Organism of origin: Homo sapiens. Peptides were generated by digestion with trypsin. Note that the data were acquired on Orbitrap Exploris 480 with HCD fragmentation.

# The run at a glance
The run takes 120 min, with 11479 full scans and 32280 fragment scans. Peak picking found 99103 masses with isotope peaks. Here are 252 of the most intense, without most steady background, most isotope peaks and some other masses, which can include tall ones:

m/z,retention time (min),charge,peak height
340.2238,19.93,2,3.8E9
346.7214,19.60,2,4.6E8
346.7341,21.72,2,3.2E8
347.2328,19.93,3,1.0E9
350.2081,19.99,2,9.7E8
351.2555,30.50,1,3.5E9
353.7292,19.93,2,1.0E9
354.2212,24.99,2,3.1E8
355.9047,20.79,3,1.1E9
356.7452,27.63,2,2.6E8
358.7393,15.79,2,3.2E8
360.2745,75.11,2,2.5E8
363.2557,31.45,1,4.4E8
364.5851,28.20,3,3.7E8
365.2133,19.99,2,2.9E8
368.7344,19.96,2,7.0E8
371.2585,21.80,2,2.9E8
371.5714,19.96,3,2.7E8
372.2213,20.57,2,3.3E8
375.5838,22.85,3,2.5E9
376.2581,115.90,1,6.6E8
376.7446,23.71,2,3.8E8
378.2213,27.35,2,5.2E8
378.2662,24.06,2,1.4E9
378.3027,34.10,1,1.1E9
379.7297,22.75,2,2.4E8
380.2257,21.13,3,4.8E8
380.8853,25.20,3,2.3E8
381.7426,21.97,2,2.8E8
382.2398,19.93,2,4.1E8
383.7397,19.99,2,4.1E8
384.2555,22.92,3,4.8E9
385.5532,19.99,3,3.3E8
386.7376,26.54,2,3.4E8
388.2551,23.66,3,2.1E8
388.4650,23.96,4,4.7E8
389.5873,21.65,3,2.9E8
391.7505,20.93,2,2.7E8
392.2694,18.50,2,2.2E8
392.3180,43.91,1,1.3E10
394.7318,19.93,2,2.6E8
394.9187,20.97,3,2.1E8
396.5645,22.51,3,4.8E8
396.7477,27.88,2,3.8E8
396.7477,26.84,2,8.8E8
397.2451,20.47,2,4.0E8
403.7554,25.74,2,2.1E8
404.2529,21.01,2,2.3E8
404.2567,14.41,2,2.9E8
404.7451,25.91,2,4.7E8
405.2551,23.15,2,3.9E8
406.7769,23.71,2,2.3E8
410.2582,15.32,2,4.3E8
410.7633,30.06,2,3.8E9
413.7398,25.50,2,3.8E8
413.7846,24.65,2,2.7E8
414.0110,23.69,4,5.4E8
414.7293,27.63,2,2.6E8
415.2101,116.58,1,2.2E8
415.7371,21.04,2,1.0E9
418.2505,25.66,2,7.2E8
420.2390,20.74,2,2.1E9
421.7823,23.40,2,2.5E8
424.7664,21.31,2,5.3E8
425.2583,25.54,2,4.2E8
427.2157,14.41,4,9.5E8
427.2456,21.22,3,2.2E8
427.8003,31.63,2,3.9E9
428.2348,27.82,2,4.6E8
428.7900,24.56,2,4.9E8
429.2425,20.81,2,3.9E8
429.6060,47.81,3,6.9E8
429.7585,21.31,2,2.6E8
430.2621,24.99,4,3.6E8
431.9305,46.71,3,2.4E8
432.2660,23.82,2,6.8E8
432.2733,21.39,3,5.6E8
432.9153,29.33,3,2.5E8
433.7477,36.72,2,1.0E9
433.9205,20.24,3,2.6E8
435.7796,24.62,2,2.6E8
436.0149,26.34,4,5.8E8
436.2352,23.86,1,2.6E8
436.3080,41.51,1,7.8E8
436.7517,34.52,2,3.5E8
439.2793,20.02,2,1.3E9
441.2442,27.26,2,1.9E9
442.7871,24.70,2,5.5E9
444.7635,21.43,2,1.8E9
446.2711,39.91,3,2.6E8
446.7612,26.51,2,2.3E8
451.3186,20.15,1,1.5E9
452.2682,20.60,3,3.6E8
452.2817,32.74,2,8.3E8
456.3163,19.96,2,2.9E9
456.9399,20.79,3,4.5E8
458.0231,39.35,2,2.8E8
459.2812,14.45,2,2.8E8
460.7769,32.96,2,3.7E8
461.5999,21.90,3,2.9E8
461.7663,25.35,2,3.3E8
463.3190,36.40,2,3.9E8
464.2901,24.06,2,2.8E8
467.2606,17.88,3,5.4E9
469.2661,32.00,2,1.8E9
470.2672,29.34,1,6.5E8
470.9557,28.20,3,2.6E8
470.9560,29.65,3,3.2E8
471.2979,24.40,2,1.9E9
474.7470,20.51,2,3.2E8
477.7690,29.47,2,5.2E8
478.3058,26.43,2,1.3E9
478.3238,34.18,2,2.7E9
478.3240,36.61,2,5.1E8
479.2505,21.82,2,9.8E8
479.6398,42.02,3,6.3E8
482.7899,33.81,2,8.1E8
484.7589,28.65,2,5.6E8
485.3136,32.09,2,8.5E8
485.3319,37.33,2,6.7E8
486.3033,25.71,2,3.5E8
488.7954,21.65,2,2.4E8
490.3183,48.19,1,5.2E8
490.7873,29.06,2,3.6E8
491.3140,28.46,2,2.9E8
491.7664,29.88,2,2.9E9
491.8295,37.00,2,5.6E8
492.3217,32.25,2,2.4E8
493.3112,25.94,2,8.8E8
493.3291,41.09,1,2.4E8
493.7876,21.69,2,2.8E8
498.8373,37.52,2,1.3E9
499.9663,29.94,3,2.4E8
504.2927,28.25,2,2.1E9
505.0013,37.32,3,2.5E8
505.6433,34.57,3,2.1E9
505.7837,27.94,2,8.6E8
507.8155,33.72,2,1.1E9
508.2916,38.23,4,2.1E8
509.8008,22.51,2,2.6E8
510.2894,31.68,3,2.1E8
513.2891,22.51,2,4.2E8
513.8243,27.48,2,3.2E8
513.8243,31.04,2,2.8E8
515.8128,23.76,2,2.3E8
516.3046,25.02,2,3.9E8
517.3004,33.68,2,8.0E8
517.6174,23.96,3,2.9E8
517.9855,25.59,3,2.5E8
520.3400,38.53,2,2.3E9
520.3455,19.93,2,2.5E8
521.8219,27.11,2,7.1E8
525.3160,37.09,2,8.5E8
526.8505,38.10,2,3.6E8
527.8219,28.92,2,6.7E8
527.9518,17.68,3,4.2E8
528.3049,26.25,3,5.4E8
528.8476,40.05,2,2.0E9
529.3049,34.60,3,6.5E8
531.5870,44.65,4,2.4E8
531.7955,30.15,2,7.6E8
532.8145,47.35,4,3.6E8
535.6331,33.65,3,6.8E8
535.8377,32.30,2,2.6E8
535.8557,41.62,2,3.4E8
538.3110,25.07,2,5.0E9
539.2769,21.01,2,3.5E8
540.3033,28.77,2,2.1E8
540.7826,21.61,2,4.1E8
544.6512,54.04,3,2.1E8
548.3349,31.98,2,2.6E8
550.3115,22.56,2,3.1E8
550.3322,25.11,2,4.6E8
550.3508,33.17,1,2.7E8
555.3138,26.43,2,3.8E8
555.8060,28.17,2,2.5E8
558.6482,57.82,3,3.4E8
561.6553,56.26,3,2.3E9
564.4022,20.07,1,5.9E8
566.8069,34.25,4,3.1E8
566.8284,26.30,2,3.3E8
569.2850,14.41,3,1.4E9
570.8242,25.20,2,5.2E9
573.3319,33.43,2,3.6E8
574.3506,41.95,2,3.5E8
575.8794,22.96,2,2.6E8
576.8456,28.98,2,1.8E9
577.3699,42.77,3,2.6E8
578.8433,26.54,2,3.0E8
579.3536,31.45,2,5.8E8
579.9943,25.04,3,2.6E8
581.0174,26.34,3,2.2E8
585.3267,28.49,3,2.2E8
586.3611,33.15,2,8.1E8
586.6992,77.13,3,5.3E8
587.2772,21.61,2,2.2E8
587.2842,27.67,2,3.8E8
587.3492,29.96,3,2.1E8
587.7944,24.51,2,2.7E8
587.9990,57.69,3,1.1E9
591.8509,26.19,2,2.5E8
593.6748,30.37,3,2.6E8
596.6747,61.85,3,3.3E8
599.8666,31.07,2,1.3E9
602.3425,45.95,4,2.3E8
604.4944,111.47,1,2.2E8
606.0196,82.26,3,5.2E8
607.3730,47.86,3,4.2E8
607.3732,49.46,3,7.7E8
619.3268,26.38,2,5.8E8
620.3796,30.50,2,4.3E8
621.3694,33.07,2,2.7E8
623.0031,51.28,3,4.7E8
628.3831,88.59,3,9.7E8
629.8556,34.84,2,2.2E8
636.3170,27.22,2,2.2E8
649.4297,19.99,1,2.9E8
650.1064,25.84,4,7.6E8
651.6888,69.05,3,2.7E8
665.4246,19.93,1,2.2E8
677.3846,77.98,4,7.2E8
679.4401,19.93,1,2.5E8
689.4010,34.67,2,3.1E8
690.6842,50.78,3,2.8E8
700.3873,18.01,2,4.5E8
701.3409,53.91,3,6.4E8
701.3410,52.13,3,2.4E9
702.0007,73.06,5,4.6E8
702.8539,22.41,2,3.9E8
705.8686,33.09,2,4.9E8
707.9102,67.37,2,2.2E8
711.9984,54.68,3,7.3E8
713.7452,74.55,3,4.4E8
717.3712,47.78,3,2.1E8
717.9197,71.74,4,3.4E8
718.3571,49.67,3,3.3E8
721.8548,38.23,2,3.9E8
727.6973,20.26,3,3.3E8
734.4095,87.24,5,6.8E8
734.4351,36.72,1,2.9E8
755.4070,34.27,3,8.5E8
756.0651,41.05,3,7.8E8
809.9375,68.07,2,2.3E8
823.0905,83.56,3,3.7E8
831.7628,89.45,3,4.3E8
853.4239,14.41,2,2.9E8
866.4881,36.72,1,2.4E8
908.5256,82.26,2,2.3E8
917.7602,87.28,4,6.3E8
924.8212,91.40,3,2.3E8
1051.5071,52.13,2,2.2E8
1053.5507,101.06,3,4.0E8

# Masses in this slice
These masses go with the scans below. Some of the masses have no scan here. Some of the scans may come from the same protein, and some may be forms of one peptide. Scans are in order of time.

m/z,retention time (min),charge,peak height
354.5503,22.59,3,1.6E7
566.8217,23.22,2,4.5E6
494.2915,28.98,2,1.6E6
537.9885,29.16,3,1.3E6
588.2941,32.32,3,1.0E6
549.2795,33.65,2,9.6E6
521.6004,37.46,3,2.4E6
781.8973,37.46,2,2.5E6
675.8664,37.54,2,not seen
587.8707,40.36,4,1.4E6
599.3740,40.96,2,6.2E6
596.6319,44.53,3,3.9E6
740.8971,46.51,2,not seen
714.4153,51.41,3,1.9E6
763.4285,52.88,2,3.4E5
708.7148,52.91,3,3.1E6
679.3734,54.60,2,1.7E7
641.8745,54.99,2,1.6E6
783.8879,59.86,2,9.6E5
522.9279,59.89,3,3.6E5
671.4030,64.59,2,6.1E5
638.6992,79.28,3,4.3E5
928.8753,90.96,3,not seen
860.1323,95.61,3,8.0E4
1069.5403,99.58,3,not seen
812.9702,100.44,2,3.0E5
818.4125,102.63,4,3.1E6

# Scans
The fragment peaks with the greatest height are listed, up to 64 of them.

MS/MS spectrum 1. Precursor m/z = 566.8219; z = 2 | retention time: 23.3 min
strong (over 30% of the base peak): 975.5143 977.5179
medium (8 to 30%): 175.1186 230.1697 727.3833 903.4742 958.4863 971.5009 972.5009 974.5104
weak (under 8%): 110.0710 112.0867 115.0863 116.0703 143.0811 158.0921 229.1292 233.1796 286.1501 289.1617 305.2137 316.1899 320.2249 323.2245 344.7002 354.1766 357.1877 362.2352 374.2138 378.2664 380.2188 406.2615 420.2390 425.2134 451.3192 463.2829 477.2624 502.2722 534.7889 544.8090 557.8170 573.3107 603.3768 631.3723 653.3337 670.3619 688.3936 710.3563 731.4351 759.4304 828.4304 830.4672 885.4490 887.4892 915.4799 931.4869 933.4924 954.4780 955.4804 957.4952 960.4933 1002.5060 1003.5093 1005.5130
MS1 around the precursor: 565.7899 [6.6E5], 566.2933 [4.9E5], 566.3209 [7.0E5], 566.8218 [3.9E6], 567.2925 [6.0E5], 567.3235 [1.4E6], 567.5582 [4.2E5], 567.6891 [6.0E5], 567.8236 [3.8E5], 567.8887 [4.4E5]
Rank 1: [TMTpro]-TGPAGAAGAR
Match probability: 0.99
Protein: Collagen alpha-1(II) chain (COL2A1, P02458)
Explained peaks: [(112.0867, "imm(R-NH3)"), (158.0921, "y1-NH3"), (175.1186, "y1"), (229.1292, "y2-NH3"), (286.1501, "y3-NH3"), (305.2137, "cleaved tag"), (357.1877, "y4-NH3"), (374.2138, "y4"), (378.2664, "a1"), (406.2615, "b1"), (425.2134, "int. PAGAAG"), (463.2829, "b2"), (502.2722, "y6"), (557.8170, "prec-H2O^2"), (573.3107, "y7"), (603.3768, "a4"), (631.3723, "b4"), (653.3337, "y8-NH3"), (670.3619, "y8"), (688.3936, "b5"), (710.3563, "y9-NH3"), (727.3833, "y9"), (731.4351, "a6"), (759.4304, "b6"), (830.4672, "b7"), (887.4892, "b8")]

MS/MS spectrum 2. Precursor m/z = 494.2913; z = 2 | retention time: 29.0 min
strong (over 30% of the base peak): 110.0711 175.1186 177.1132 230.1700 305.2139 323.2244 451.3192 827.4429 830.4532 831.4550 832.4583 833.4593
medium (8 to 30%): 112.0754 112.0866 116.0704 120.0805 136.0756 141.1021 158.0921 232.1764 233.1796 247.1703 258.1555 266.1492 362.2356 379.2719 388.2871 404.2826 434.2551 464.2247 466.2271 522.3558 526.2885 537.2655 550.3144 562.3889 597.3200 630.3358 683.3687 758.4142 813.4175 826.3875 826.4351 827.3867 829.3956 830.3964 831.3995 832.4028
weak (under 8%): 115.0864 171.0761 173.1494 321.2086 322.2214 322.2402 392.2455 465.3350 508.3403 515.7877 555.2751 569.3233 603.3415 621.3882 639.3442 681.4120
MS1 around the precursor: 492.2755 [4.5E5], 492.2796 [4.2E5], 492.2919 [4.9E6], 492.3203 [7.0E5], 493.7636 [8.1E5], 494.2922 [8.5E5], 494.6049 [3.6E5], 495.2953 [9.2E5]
Rank 1: no reliable match

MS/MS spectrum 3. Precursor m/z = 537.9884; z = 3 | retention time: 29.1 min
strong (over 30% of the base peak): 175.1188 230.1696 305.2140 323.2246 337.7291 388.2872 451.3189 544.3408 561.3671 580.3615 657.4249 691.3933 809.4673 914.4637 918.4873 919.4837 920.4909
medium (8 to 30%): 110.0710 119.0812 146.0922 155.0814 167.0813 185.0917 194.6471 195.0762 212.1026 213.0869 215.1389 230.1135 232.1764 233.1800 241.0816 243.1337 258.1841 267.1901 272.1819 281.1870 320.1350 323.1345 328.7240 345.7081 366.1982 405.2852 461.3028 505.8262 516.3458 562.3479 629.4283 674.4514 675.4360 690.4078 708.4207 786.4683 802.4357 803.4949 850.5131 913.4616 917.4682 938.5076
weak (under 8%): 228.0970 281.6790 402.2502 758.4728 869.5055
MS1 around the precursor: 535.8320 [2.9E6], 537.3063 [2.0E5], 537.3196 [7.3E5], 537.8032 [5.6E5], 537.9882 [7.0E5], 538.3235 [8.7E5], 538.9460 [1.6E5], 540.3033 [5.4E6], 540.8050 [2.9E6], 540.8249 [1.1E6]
Rank 1: QK[TMTpro]LETQEK[TMTpro]
Match probability: 0.99
Protein: Charged multivesicular body protein 2a (CHMP2A, O43633)
Explained peaks: [(212.1026, "int. TQ-H2O"), (215.1389, "int. LE-CO"), (230.1135, "int. TQ"), (243.1337, "int. LE"), (272.1819, "b2-H2O^2"), (281.1870, "b2^2"), (281.6790, "y2-H2O^2"), (305.2140, "cleaved tag"), (328.7240, "b3-H2O^2"), (337.7291, "b3^2"), (345.7081, "y3-H2O^2"), (402.2502, "b4^2"), (451.3189, "y1"), (544.3408, "b2-NH3"), (561.3671, "b2"), (562.3479, "y2-H2O"), (580.3615, "y2"), (657.4249, "b3-NH3"), (674.4514, "b3"), (675.4360, "int. K[TMTpro]LE"), (690.4078, "y3-H2O"), (691.3933, "y3-NH3"), (708.4207, "y3"), (786.4683, "b4-NH3"), (803.4949, "b4"), (809.4673, "y4"), (920.4909, "y5-H2O"), (938.5076, "y5")]

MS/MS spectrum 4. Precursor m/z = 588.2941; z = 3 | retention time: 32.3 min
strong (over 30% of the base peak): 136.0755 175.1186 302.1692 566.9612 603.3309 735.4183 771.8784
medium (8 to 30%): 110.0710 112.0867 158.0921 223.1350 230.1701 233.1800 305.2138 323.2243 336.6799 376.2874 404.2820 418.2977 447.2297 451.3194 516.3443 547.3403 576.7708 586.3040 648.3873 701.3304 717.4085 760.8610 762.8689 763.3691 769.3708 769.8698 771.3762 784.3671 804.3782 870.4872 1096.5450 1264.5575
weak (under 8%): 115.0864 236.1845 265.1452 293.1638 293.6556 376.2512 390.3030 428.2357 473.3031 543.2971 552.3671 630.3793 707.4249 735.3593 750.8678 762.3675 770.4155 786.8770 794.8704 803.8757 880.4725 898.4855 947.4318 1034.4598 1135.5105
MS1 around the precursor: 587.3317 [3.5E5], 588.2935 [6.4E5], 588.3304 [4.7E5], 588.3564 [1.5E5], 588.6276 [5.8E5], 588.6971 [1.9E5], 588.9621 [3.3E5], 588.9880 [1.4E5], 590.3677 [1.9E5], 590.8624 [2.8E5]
Rank 1: [TMTpro]-IETSYM[Oxidation]DGTNRR
Match probability: 0.99
Protein: Nidogen-1 (NID1, P14543)
Explained peaks: [(112.0867, "imm(R-NH3)"), (136.0755, "imm(Y)"), (158.0921, "y1-NH3"), (175.1186, "y1"), (223.1350, "y3^2"), (265.1452, "y4-NH3^2"), (293.1638, "y5-H2O^2"), (293.6556, "y5-NH3^2"), (302.1692, "y5^2"), (305.2138, "cleaved tag"), (390.3030, "a1"), (418.2977, "b1"), (428.2357, "y3-NH3"), (547.3403, "b2"), (566.9612, "prec-CH4SO^3"), (586.3040, "y5-NH3"), (603.3309, "y5"), (630.3793, "b3-H2O"), (648.3873, "b3"), (701.3304, "y6-NH3"), (707.4249, "a4"), (717.4085, "b4-H2O"), (735.4183, "b4"), (870.4872, "a5"), (880.4725, "b5-H2O"), (898.4855, "b5"), (1096.5450, "b7-CH4SO")]

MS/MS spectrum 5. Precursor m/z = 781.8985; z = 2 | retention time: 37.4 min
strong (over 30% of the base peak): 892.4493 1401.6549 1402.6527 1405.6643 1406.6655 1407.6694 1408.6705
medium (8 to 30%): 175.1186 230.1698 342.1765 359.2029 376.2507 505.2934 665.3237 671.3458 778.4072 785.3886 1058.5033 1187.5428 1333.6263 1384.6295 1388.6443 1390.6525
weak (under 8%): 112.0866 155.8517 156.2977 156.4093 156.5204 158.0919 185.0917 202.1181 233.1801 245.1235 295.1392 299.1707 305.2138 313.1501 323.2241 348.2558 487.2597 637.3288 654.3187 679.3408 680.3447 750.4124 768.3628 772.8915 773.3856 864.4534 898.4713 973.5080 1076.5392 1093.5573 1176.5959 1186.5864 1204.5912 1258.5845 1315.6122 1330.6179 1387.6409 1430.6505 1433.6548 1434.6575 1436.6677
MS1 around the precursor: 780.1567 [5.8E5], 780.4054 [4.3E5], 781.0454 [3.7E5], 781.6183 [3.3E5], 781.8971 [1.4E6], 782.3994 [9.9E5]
Rank 1: [TMTpro]-AEC[Carbamidomethyl]LNPSQPSR
Match probability: 0.99
Protein: Nidogen-1 (NID1, P14543)
Explained peaks: [(112.0866, "imm(R-NH3)"), (158.0919, "y1-NH3"), (175.1186, "y1"), (245.1235, "y2-NH3"), (295.1392, "int. PSQ-H2O"), (305.2138, "cleaved tag"), (313.1501, "int. PSQ"), (342.1765, "y3-NH3"), (348.2558, "a1"), (359.2029, "y3"), (376.2507, "b1"), (487.2597, "y4"), (505.2934, "b2"), (637.3288, "a3"), (654.3187, "y6-NH3"), (665.3237, "b3"), (671.3458, "y6"), (750.4124, "a4"), (768.3628, "y7-NH3"), (772.8915, "prec-H2O^2"), (773.3856, "prec-NH3^2"), (778.4072, "b4"), (785.3886, "y7"), (864.4534, "a5"), (892.4493, "b5"), (898.4713, "y8"), (1058.5033, "y9"), (1076.5392, "b7"), (1176.5959, "a8"), (1186.5864, "b8-H2O"), (1187.5428, "y10"), (1204.5912, "b8")]

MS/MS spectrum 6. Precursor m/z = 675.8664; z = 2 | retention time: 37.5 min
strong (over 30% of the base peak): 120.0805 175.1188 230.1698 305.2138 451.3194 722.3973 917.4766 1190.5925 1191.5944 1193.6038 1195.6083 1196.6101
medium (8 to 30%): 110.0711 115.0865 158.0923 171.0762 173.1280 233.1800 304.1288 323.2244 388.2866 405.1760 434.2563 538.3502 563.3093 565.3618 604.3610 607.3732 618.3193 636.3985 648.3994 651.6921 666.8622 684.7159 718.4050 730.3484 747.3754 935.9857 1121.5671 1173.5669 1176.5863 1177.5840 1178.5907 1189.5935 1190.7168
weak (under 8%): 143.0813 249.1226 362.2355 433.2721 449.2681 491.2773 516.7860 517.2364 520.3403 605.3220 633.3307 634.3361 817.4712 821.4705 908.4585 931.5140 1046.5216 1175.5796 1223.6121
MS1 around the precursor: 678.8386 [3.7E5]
Rank 1: [TMTpro]-EGINVNTSGR
Match probability: 0.99
Protein: Hemicentin-1 (HMCN1, Q96RW7)
Explained peaks: [(158.0923, "y1-NH3"), (175.1188, "y1"), (305.2138, "cleaved tag"), (434.2563, "b1"), (491.2773, "b2"), (517.2364, "y5-NH3"), (604.3610, "b3"), (633.3307, "y6"), (666.8622, "prec-H2O^2"), (718.4050, "b4"), (730.3484, "y7-NH3"), (747.3754, "y7"), (817.4712, "b5"), (917.4766, "y9"), (931.5140, "b6")]

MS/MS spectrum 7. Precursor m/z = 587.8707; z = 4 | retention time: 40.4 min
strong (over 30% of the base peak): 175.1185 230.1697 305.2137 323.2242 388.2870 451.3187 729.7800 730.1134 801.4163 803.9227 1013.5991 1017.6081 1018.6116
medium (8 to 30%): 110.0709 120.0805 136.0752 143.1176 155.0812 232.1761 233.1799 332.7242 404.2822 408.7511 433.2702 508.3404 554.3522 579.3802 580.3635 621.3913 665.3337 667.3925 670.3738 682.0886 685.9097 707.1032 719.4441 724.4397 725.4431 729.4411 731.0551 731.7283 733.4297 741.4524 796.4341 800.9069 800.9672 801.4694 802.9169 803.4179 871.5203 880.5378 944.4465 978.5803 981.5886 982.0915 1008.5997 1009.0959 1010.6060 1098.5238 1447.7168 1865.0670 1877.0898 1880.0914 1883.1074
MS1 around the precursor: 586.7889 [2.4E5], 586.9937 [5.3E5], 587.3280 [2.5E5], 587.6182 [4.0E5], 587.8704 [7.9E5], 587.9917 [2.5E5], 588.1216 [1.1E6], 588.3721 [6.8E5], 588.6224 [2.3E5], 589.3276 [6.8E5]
Rank 1: [TMTpro]-QK[TMTpro]LETQEK[TMTpro]K[TMTpro]
Match probability: 0.90
Protein: Charged multivesicular body protein 2a (CHMP2A, O43633)
Explained peaks: [(305.2137, "cleaved tag"), (433.2702, "b1"), (451.3187, "y1"), (554.3522, "b4^2"), (621.3913, "y5^2"), (685.9097, "y6^2"), (733.4297, "b7^2")]

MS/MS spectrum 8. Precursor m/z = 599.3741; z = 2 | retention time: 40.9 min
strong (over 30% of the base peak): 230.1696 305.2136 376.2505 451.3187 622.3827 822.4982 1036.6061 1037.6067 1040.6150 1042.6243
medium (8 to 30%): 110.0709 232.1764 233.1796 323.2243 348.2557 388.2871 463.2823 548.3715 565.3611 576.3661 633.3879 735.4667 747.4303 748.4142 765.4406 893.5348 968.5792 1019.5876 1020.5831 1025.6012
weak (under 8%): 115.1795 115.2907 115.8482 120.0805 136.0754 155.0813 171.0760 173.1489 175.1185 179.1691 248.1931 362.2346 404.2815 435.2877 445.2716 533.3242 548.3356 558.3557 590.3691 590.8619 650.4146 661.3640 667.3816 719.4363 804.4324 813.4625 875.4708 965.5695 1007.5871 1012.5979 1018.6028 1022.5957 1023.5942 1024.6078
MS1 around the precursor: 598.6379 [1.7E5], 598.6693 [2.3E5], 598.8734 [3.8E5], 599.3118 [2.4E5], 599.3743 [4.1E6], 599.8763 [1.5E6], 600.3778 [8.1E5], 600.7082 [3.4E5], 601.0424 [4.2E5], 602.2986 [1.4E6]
Rank 1: [TMTpro]-ASLGGGK[TMTpro]
Match probability: 0.60
Not ruled out: [TMTpro]-SALGGGK[TMTpro], 0.15
Explained peaks (top candidate): [(305.2136, "cleaved tag"), (348.2557, "a1"), (376.2505, "b1"), (435.2877, "a2"), (445.2716, "b2-H2O"), (451.3187, "y1"), (463.2823, "b2"), (548.3356, "y3-NH3"), (548.3715, "a3"), (558.3557, "b3-H2O"), (565.3611, "y3"), (576.3661, "b3"), (590.3691, "prec-H2O^2"), (590.8619, "prec-NH3^2"), (622.3827, "y4"), (633.3879, "b4"), (719.4363, "a6"), (735.4667, "y5"), (747.4303, "b6"), (822.4982, "y6")]

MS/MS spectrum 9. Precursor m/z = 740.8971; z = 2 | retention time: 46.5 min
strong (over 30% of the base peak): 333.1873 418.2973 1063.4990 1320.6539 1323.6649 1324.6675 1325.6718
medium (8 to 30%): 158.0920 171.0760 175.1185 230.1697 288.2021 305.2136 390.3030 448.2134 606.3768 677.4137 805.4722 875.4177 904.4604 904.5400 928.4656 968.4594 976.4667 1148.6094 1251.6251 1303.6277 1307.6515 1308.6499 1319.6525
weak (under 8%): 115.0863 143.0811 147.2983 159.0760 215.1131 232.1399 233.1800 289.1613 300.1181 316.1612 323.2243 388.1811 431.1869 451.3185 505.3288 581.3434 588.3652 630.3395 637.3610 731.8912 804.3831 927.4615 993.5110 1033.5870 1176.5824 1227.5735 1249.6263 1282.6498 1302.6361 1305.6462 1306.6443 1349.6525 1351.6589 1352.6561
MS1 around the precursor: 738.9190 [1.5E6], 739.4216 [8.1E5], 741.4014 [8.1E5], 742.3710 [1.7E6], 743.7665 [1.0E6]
Rank 1: [TMTpro]-ISTAQVEDTGR
Match probability: 0.99
Protein: Hemicentin-1 (HMCN1, Q96RW7)
Explained peaks: [(158.0920, "y1-NH3"), (175.1185, "y1"), (215.1131, "y2-NH3"), (232.1399, "y2"), (305.2136, "cleaved tag"), (316.1612, "y3-NH3"), (333.1873, "y3"), (388.1811, "int. STAQ"), (390.3030, "a1"), (418.2973, "b1"), (431.1869, "y4-NH3"), (448.2134, "y4"), (505.3288, "b2"), (588.3652, "b3-H2O"), (606.3768, "b3"), (677.4137, "b4"), (731.8912, "prec-H2O^2"), (804.3831, "y7"), (805.4722, "b5"), (875.4177, "y8"), (904.5400, "b6"), (976.4667, "y9"), (1033.5870, "b7"), (1063.4990, "y10"), (1148.6094, "b8")]

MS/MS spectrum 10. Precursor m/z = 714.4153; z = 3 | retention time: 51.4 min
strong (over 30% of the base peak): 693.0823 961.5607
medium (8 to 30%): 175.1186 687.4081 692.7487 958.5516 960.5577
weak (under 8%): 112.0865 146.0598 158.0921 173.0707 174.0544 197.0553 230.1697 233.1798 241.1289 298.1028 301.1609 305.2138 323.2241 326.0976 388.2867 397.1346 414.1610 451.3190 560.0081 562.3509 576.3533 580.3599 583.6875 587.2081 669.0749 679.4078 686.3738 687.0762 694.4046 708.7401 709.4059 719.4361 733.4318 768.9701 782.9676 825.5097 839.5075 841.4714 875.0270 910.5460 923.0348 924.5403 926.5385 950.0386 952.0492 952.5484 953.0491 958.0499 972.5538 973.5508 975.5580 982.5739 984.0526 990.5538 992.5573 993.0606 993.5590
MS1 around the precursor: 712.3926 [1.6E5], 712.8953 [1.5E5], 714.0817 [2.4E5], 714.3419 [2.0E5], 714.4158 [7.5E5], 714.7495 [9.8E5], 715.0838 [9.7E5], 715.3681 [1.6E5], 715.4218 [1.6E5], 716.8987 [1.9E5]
Rank 1: [TMTpro]-K[TMTpro]REELSNVLAAM[Oxidation]R
Match probability: 0.90
Protein: Large ribosomal subunit protein eL36 (RPL36, Q9Y3U8)
Explained peaks: [(112.0865, "imm(R-NH3)"), (158.0921, "y1-NH3"), (175.1186, "y1"), (305.2138, "cleaved tag"), (576.3533, "b4^2"), (693.0823, "prec-CH4SO^3"), (708.7401, "prec-NH3^3"), (733.4318, "b7^2"), (782.9676, "b8^2"), (839.5075, "b9^2"), (875.0270, "b10^2"), (910.5460, "b11^2"), (926.5385, "y9-CH4SO"), (975.5580, "b12-NH3^2")]

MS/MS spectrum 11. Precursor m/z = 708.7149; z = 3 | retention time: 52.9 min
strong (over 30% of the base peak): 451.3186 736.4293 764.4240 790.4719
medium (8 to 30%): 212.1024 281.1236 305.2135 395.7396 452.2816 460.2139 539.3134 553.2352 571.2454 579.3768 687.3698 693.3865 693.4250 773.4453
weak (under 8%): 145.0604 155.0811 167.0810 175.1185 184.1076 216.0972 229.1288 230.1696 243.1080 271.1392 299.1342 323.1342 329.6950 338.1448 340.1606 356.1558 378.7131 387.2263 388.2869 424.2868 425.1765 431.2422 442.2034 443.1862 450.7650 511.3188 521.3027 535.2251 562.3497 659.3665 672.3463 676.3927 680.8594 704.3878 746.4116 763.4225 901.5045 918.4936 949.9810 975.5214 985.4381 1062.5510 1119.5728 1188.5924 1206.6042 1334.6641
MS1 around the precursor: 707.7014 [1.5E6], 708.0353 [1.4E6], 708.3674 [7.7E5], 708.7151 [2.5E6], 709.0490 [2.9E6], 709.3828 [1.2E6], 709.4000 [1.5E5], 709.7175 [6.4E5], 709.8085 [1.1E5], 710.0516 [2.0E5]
Rank 1: [TMTpro]-FSPGAPGGSGSQPNQK[TMTpro]
Match probability: 0.99
Protein: Zyxin (ZYX, Q15942)
Explained peaks: [(145.0604, "int. GS"), (155.0811, "int. PG"), (184.1076, "int. PN-CO"), (212.1024, "int. PN"), (216.0972, "int. SQ"), (243.1080, "int. NQ"), (299.1342, "int. PGGS"), (305.2135, "cleaved tag"), (340.1606, "int. QPN"), (356.1558, "int. PGGSG"), (387.2263, "y4-NH3^2"), (395.7396, "y4^2"), (424.2868, "a1"), (443.1862, "int. PGGSGS"), (451.3186, "y1"), (452.2816, "b1"), (511.3188, "a2"), (521.3027, "b2-H2O"), (539.3134, "b2"), (562.3497, "y2-NH3"), (579.3768, "y2"), (672.3463, "y11-NH3^2"), (676.3927, "y3-NH3"), (680.8594, "y11^2"), (693.3865, "b4"), (693.4250, "y3"), (736.4293, "a5"), (746.4116, "b5-H2O"), (764.4240, "b5"), (773.4453, "y4-NH3"), (790.4719, "y4"), (901.5045, "y5-NH3"), (918.4936, "b7"), (975.5214, "b8"), (1062.5510, "b9"), (1119.5728, "b10"), (1188.5924, "b11-H2O"), (1206.6042, "b11"), (1334.6641, "b12")]

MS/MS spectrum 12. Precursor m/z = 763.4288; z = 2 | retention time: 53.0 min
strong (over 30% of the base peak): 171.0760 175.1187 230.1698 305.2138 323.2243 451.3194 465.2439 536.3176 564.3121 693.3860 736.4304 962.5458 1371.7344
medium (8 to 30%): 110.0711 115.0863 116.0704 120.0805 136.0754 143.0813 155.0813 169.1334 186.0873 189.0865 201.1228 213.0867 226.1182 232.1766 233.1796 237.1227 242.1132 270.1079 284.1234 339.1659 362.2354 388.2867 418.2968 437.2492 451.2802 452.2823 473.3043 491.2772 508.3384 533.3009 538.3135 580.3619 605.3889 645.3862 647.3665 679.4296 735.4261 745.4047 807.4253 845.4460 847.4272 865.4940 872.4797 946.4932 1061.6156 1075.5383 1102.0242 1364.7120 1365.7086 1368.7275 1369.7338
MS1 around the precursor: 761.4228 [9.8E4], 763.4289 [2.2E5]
Rank 1: [TMTpro]-C[Carbamidomethyl]VPGEVEK[TMTpro]
Match probability: 0.99
Protein: Nidogen-1 (NID1, P14543)
Explained peaks: [(284.1234, "int. PGE"), (305.2138, "cleaved tag"), (437.2492, "a1"), (451.3194, "y1"), (465.2439, "b1"), (536.3176, "a2"), (564.3121, "b2"), (580.3619, "y2"), (679.4296, "y3"), (847.4272, "b5"), (865.4940, "y5"), (946.4932, "b6"), (962.5458, "y6"), (1061.6156, "y7"), (1075.5383, "b7")]

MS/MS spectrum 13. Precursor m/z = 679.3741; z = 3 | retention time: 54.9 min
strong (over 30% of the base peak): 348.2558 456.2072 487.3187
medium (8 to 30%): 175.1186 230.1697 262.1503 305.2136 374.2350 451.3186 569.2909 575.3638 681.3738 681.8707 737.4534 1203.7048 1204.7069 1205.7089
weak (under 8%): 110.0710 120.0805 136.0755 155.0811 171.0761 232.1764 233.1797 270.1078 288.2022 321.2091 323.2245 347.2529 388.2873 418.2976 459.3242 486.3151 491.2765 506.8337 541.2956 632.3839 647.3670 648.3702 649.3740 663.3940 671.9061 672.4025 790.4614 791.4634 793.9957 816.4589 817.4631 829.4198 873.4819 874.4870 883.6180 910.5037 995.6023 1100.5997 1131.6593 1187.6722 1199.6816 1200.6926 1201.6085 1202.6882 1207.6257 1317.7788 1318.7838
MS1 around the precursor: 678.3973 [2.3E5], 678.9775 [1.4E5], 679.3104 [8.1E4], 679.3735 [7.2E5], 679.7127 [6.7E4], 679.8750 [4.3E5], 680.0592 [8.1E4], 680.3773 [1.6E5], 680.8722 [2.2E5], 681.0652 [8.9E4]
Rank 1: not identified

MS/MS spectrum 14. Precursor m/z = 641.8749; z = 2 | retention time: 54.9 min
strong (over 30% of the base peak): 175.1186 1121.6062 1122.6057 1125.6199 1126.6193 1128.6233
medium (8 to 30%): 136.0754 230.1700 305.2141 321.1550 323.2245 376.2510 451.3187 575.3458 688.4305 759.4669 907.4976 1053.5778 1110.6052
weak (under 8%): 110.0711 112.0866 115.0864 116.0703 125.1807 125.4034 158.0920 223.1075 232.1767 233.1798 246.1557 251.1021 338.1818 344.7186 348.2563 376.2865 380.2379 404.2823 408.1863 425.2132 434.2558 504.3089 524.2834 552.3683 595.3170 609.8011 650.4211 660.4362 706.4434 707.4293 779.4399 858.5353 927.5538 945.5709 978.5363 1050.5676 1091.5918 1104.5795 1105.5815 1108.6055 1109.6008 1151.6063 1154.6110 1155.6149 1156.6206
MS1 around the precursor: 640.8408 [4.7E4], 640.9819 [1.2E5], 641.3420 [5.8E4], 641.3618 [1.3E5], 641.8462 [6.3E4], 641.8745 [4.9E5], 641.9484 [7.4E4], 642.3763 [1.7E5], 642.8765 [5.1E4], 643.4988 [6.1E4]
Rank 1: [TMTpro]-AQALAVSYR
Match probability: 0.99
Protein: Inter-alpha-trypsin inhibitor heavy chain H5 (ITIH5, Q86UX2)
Explained peaks: [(112.0866, "imm(R-NH3)"), (136.0754, "imm(Y)"), (158.0920, "y1-NH3"), (175.1186, "y1"), (305.2141, "cleaved tag"), (321.1550, "y2-NH3"), (338.1818, "y2"), (348.2563, "a1"), (376.2510, "b1"), (408.1863, "y3-NH3"), (425.2132, "y3"), (504.3089, "b2"), (524.2834, "y4"), (575.3458, "b3"), (595.3170, "y5"), (660.4362, "a4"), (688.4305, "b4"), (759.4669, "b5"), (779.4399, "y7"), (858.5353, "b6"), (907.4976, "y8"), (927.5538, "b7-H2O"), (945.5709, "b7")]

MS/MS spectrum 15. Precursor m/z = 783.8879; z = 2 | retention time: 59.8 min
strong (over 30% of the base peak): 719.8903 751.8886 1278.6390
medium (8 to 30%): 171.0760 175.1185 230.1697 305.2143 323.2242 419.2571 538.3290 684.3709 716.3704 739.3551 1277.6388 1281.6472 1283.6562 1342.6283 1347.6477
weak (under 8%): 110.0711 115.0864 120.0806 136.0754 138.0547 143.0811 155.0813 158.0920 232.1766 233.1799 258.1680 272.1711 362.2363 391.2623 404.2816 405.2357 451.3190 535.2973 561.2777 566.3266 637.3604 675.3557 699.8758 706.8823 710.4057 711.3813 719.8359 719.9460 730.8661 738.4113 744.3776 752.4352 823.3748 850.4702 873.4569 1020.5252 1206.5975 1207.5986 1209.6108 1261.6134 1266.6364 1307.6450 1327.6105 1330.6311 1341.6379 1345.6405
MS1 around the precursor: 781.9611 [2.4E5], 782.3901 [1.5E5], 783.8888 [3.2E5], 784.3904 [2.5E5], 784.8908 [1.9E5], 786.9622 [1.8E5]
Rank 1: [TMTpro]-NFATM[Oxidation]M[Oxidation]NFVR
Match probability: 0.90
Protein: Integrin alpha-X (ITGAX, P20702)
Explained peaks: [(120.0806, "imm(F)"), (158.0920, "y1-NH3"), (175.1185, "y1"), (305.2143, "cleaved tag"), (391.2623, "a1"), (419.2571, "b1"), (535.2973, "y4"), (538.3290, "a2"), (566.3266, "b2"), (637.3604, "b3"), (738.4113, "b4"), (751.8886, "prec-CH4SO^2")]

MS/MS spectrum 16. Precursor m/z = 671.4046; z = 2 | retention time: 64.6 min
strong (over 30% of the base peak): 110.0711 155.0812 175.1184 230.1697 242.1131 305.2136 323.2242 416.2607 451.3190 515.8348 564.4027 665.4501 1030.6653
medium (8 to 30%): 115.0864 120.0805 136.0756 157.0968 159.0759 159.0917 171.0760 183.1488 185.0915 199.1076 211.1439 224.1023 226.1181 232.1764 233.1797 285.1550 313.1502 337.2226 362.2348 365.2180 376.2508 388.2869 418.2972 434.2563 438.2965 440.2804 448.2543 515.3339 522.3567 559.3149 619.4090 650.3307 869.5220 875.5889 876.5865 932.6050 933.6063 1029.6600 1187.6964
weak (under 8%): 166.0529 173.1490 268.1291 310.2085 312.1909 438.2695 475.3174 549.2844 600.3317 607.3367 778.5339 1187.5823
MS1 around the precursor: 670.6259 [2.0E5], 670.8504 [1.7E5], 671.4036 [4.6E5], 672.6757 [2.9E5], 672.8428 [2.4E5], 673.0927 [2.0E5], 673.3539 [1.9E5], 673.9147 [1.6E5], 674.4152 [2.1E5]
Rank 1: SPGAPGPLTLK[TMTpro]
Match probability: 0.99
Protein: Zyxin (ZYX, Q15942)
Explained peaks: [(157.0968, "a2"), (185.0915, "b2"), (224.1023, "b3-H2O"), (226.1181, "int. PGA"), (242.1131, "b3"), (285.1550, "a4"), (305.2136, "cleaved tag"), (312.1909, "int. PLT"), (313.1502, "b4"), (365.2180, "int. PGPL"), (438.2965, "y5^2"), (451.3190, "y1"), (515.3339, "y7^2"), (564.4027, "y2"), (665.4501, "y3"), (778.5339, "y4"), (875.5889, "y5"), (932.6050, "y6"), (1029.6600, "y7")]

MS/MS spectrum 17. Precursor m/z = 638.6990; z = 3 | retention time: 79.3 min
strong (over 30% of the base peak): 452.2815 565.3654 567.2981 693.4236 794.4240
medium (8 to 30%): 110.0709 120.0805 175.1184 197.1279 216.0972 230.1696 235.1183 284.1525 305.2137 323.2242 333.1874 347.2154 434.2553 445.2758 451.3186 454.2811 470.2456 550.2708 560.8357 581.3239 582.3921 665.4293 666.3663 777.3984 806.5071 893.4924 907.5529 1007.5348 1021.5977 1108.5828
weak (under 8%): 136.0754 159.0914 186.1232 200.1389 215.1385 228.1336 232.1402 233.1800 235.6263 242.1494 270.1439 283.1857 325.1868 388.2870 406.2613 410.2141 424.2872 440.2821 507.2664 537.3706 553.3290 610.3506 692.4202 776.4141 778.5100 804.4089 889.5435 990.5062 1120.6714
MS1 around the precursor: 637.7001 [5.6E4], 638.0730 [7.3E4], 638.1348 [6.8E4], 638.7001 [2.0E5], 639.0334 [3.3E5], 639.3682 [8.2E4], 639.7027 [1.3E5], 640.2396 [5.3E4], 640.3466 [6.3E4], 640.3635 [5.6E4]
Rank 1: [TMTpro]-FLQITNVQVPHTGR
Match probability: 0.99
Protein: Hemicentin-1 (HMCN1, Q96RW7)
Explained peaks: [(110.0709, "imm(H)"), (120.0805, "imm(F)"), (175.1184, "y1"), (197.1279, "int. VP"), (200.1389, "int. VQ-CO"), (215.1385, "int. IT"), (216.0972, "int. TN"), (228.1336, "int. VQ"), (232.1402, "y2"), (235.1183, "int. PH"), (235.6263, "y4^2"), (242.1494, "int. LQ"), (284.1525, "y5^2"), (305.2137, "cleaved tag"), (325.1868, "int. QVP"), (333.1874, "y3"), (424.2872, "a1"), (452.2815, "b1"), (470.2456, "y4"), (537.3706, "a2"), (550.2708, "y5-NH3"), (565.3654, "b2"), (567.2981, "y5"), (665.4293, "a3"), (666.3663, "y6"), (693.4236, "b3"), (776.4141, "y7-H2O"), (777.3984, "y7-NH3"), (778.5100, "a4"), (794.4240, "y7"), (806.5071, "b4"), (889.5435, "b5-H2O"), (893.4924, "y8"), (907.5529, "b5"), (990.5062, "y9-NH3"), (1007.5348, "y9"), (1021.5977, "b6"), (1108.5828, "y10"), (1120.6714, "b7")]

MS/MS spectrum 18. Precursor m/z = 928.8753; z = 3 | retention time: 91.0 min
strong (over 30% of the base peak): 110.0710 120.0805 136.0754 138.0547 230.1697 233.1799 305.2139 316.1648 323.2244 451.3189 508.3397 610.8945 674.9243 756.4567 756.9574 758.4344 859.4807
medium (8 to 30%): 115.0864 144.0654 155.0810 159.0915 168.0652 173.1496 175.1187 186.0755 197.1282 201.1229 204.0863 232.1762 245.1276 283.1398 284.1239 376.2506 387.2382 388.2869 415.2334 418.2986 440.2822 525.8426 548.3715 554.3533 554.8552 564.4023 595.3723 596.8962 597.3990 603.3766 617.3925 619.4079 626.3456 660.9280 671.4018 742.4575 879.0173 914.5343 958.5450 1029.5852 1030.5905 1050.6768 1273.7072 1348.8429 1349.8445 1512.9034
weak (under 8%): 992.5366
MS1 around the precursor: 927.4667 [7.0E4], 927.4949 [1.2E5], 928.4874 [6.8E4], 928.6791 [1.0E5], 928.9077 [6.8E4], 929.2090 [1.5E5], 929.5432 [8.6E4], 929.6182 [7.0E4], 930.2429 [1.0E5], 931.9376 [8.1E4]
Rank 1: [TMTpro]-K[TMTpro]ALEGLQYPFAVTSYGK[TMTpro]
Match probability: 0.99
Protein: Nidogen-1 (NID1, P14543)
Explained peaks: [(120.0805, "imm(F)"), (136.0754, "imm(Y)"), (201.1229, "int. VT"), (245.1276, "int. PF"), (305.2139, "cleaved tag"), (316.1648, "int. PFA"), (415.2334, "int. PFAV"), (451.3189, "y1"), (508.3397, "y2"), (525.8426, "b4^2"), (554.3533, "b5^2"), (554.8552, "b5^2 iso1"), (610.8945, "b6^2"), (671.4018, "y3"), (674.9243, "b7^2"), (756.4567, "b8^2"), (756.9574, "b8^2 iso1"), (758.4344, "y4"), (859.4807, "y5"), (958.5450, "y6"), (1029.5852, "y7"), (1030.5905, "y7 iso1"), (1050.6768, "b4"), (1273.7072, "y9"), (1348.8429, "b7")]

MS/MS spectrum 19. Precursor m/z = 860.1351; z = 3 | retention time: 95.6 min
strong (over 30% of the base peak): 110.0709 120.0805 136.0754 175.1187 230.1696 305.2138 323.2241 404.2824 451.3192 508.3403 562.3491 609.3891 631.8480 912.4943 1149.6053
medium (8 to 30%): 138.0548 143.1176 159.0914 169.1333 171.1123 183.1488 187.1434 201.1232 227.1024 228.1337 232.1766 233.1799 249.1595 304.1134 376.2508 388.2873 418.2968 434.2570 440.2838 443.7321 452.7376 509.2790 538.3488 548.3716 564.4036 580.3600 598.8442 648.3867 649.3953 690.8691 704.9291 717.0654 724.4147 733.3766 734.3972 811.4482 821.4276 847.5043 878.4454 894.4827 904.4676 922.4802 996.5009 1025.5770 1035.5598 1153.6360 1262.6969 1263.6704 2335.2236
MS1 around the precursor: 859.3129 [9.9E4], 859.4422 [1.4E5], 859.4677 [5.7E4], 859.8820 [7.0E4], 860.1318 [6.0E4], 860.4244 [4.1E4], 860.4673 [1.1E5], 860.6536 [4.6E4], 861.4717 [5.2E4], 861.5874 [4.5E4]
Rank 1: [TMTpro]-VSAN[Deamidated]GSTLNIYGALTSDTGK[TMTpro]
Match probability: 0.98
Protein: Hemicentin-1 (HMCN1, Q96RW7)
Explained peaks: [(136.0754, "imm(Y)"), (304.1134, "int. TSD"), (305.2138, "cleaved tag"), (404.2824, "b1"), (451.3192, "y1"), (508.3403, "y2"), (562.3491, "b3"), (609.3891, "y3"), (724.4147, "y4"), (734.3972, "b5"), (811.4482, "y5"), (821.4276, "b6"), (894.4827, "y6-H2O"), (904.4676, "b7-H2O"), (912.4943, "y6"), (922.4802, "b7"), (1025.5770, "y7"), (1035.5598, "b8"), (1149.6053, "b9"), (1153.6360, "y9"), (1262.6969, "b10")]

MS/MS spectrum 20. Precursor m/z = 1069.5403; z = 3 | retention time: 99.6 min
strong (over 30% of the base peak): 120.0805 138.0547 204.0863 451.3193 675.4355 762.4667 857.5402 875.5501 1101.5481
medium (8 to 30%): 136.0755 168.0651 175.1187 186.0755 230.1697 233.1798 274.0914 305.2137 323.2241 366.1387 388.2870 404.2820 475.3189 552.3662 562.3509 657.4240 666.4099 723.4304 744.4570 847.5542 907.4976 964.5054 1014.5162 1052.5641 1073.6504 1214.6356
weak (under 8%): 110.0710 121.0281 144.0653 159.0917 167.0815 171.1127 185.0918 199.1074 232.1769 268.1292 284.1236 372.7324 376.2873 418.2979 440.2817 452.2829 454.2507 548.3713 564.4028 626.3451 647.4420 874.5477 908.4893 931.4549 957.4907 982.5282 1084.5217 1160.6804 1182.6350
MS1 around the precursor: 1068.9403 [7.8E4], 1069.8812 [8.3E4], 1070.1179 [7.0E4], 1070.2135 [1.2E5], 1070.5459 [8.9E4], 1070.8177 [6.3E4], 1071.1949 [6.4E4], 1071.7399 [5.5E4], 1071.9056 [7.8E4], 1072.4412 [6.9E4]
Rank 1: no confident match

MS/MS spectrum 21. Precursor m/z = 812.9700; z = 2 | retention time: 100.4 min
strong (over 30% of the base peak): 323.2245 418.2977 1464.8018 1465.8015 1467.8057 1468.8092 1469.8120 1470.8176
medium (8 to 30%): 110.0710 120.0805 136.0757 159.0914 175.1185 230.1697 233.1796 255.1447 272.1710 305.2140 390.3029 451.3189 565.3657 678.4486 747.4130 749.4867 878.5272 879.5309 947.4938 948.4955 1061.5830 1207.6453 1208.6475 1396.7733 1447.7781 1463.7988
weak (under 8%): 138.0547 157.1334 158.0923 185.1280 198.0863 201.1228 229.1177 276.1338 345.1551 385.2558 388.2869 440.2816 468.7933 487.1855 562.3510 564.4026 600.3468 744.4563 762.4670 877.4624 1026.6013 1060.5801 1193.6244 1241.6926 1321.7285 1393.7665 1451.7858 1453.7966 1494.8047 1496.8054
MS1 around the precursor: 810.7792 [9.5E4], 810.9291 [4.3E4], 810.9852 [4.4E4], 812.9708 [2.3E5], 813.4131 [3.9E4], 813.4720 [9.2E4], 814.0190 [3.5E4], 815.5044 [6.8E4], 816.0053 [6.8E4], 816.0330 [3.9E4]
Rank 1: [TMTpro]-LFLAEFQSIPR
Match probability: 0.99
Protein: Receptor-type tyrosine-protein phosphatase C (PTPRC, P08575)
Explained peaks: [(120.0805, "imm(F)"), (158.0923, "y1-NH3"), (175.1185, "y1"), (255.1447, "y2-NH3"), (272.1710, "y2"), (305.2140, "cleaved tag"), (385.2558, "y3"), (390.3029, "a1"), (418.2977, "b1"), (565.3657, "b2"), (600.3468, "y5"), (678.4486, "b3"), (747.4130, "y6"), (749.4867, "b4"), (878.5272, "b5"), (947.4938, "y8"), (948.4955, "y8 iso1"), (1060.5801, "y9"), (1207.6453, "y10")]

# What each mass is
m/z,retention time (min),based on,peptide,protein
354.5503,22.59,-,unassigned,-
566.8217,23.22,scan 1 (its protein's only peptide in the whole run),[TMTpro]-TGPAGAAGAR,COL2A1 (rests on one peptide)
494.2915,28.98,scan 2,unassigned,-
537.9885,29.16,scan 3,QK[TMTpro]LETQEK[TMTpro],CHMP2A
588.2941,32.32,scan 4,[TMTpro]-IETSYM[Oxidation]DGTNRR,NID1
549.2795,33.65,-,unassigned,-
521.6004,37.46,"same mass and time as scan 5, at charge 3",[TMTpro]-AEC[Carbamidomethyl]LNPSQPSR,NID1
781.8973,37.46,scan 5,[TMTpro]-AEC[Carbamidomethyl]LNPSQPSR,NID1
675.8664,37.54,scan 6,[TMTpro]-EGINVNTSGR,HMCN1
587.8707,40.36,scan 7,[TMTpro]-QK[TMTpro]LETQEK[TMTpro]K[TMTpro],CHMP2A
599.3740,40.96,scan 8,[TMTpro]-ASLGGGK[TMTpro] (uncertain),-
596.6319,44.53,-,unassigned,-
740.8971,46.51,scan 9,[TMTpro]-ISTAQVEDTGR,HMCN1
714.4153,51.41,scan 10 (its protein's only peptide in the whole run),[TMTpro]-K[TMTpro]REELSNVLAAM[Oxidation]R,RPL36 (rests on one peptide)
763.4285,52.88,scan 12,[TMTpro]-C[Carbamidomethyl]VPGEVEK[TMTpro],NID1
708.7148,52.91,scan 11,[TMTpro]-FSPGAPGGSGSQPNQK[TMTpro],ZYX
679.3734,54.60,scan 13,unassigned,-
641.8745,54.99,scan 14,[TMTpro]-AQALAVSYR,ITIH5
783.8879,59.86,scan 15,[TMTpro]-NFATM[Oxidation]M[Oxidation]NFVR,ITGAX
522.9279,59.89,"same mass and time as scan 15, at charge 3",[TMTpro]-NFATM[Oxidation]M[Oxidation]NFVR,ITGAX
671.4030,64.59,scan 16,SPGAPGPLTLK[TMTpro],ZYX
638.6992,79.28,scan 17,[TMTpro]-FLQITNVQVPHTGR,HMCN1
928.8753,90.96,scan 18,[TMTpro]-K[TMTpro]ALEGLQYPFAVTSYGK[TMTpro],NID1
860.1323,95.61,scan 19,[TMTpro]-VSAN[Deamidated]GSTLNIYGALTSDTGK[TMTpro],HMCN1
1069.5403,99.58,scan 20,unassigned,-
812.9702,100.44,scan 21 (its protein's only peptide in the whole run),[TMTpro]-LFLAEFQSIPR,PTPRC (rests on one peptide)
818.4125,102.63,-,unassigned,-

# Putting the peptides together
- Scans 3 and 7: 2 peptides of Charged multivesicular body protein 2a (CHMP2A, O43633). These scans cover residues 34-42 of its 222 residues.
- Scans 4, 5, 12 and 18: 4 peptides of Nidogen-1 (NID1, P14543). These scans cover residues 839-846, 1090-1101, 1133-1143 and 1145-1161 of its 1247 residues.
- Scans 6, 9, 17 and 19: 4 peptides of Hemicentin-1 (HMCN1, Q96RW7). These scans cover residues 2534-2547, 3297-3316, 3586-3596 and 4024-4033 of its 5635 residues.
- Scans 11 and 16: 2 peptides of Zyxin (ZYX, Q15942). These scans cover residues 280-295 and 344-354 of its 572 residues.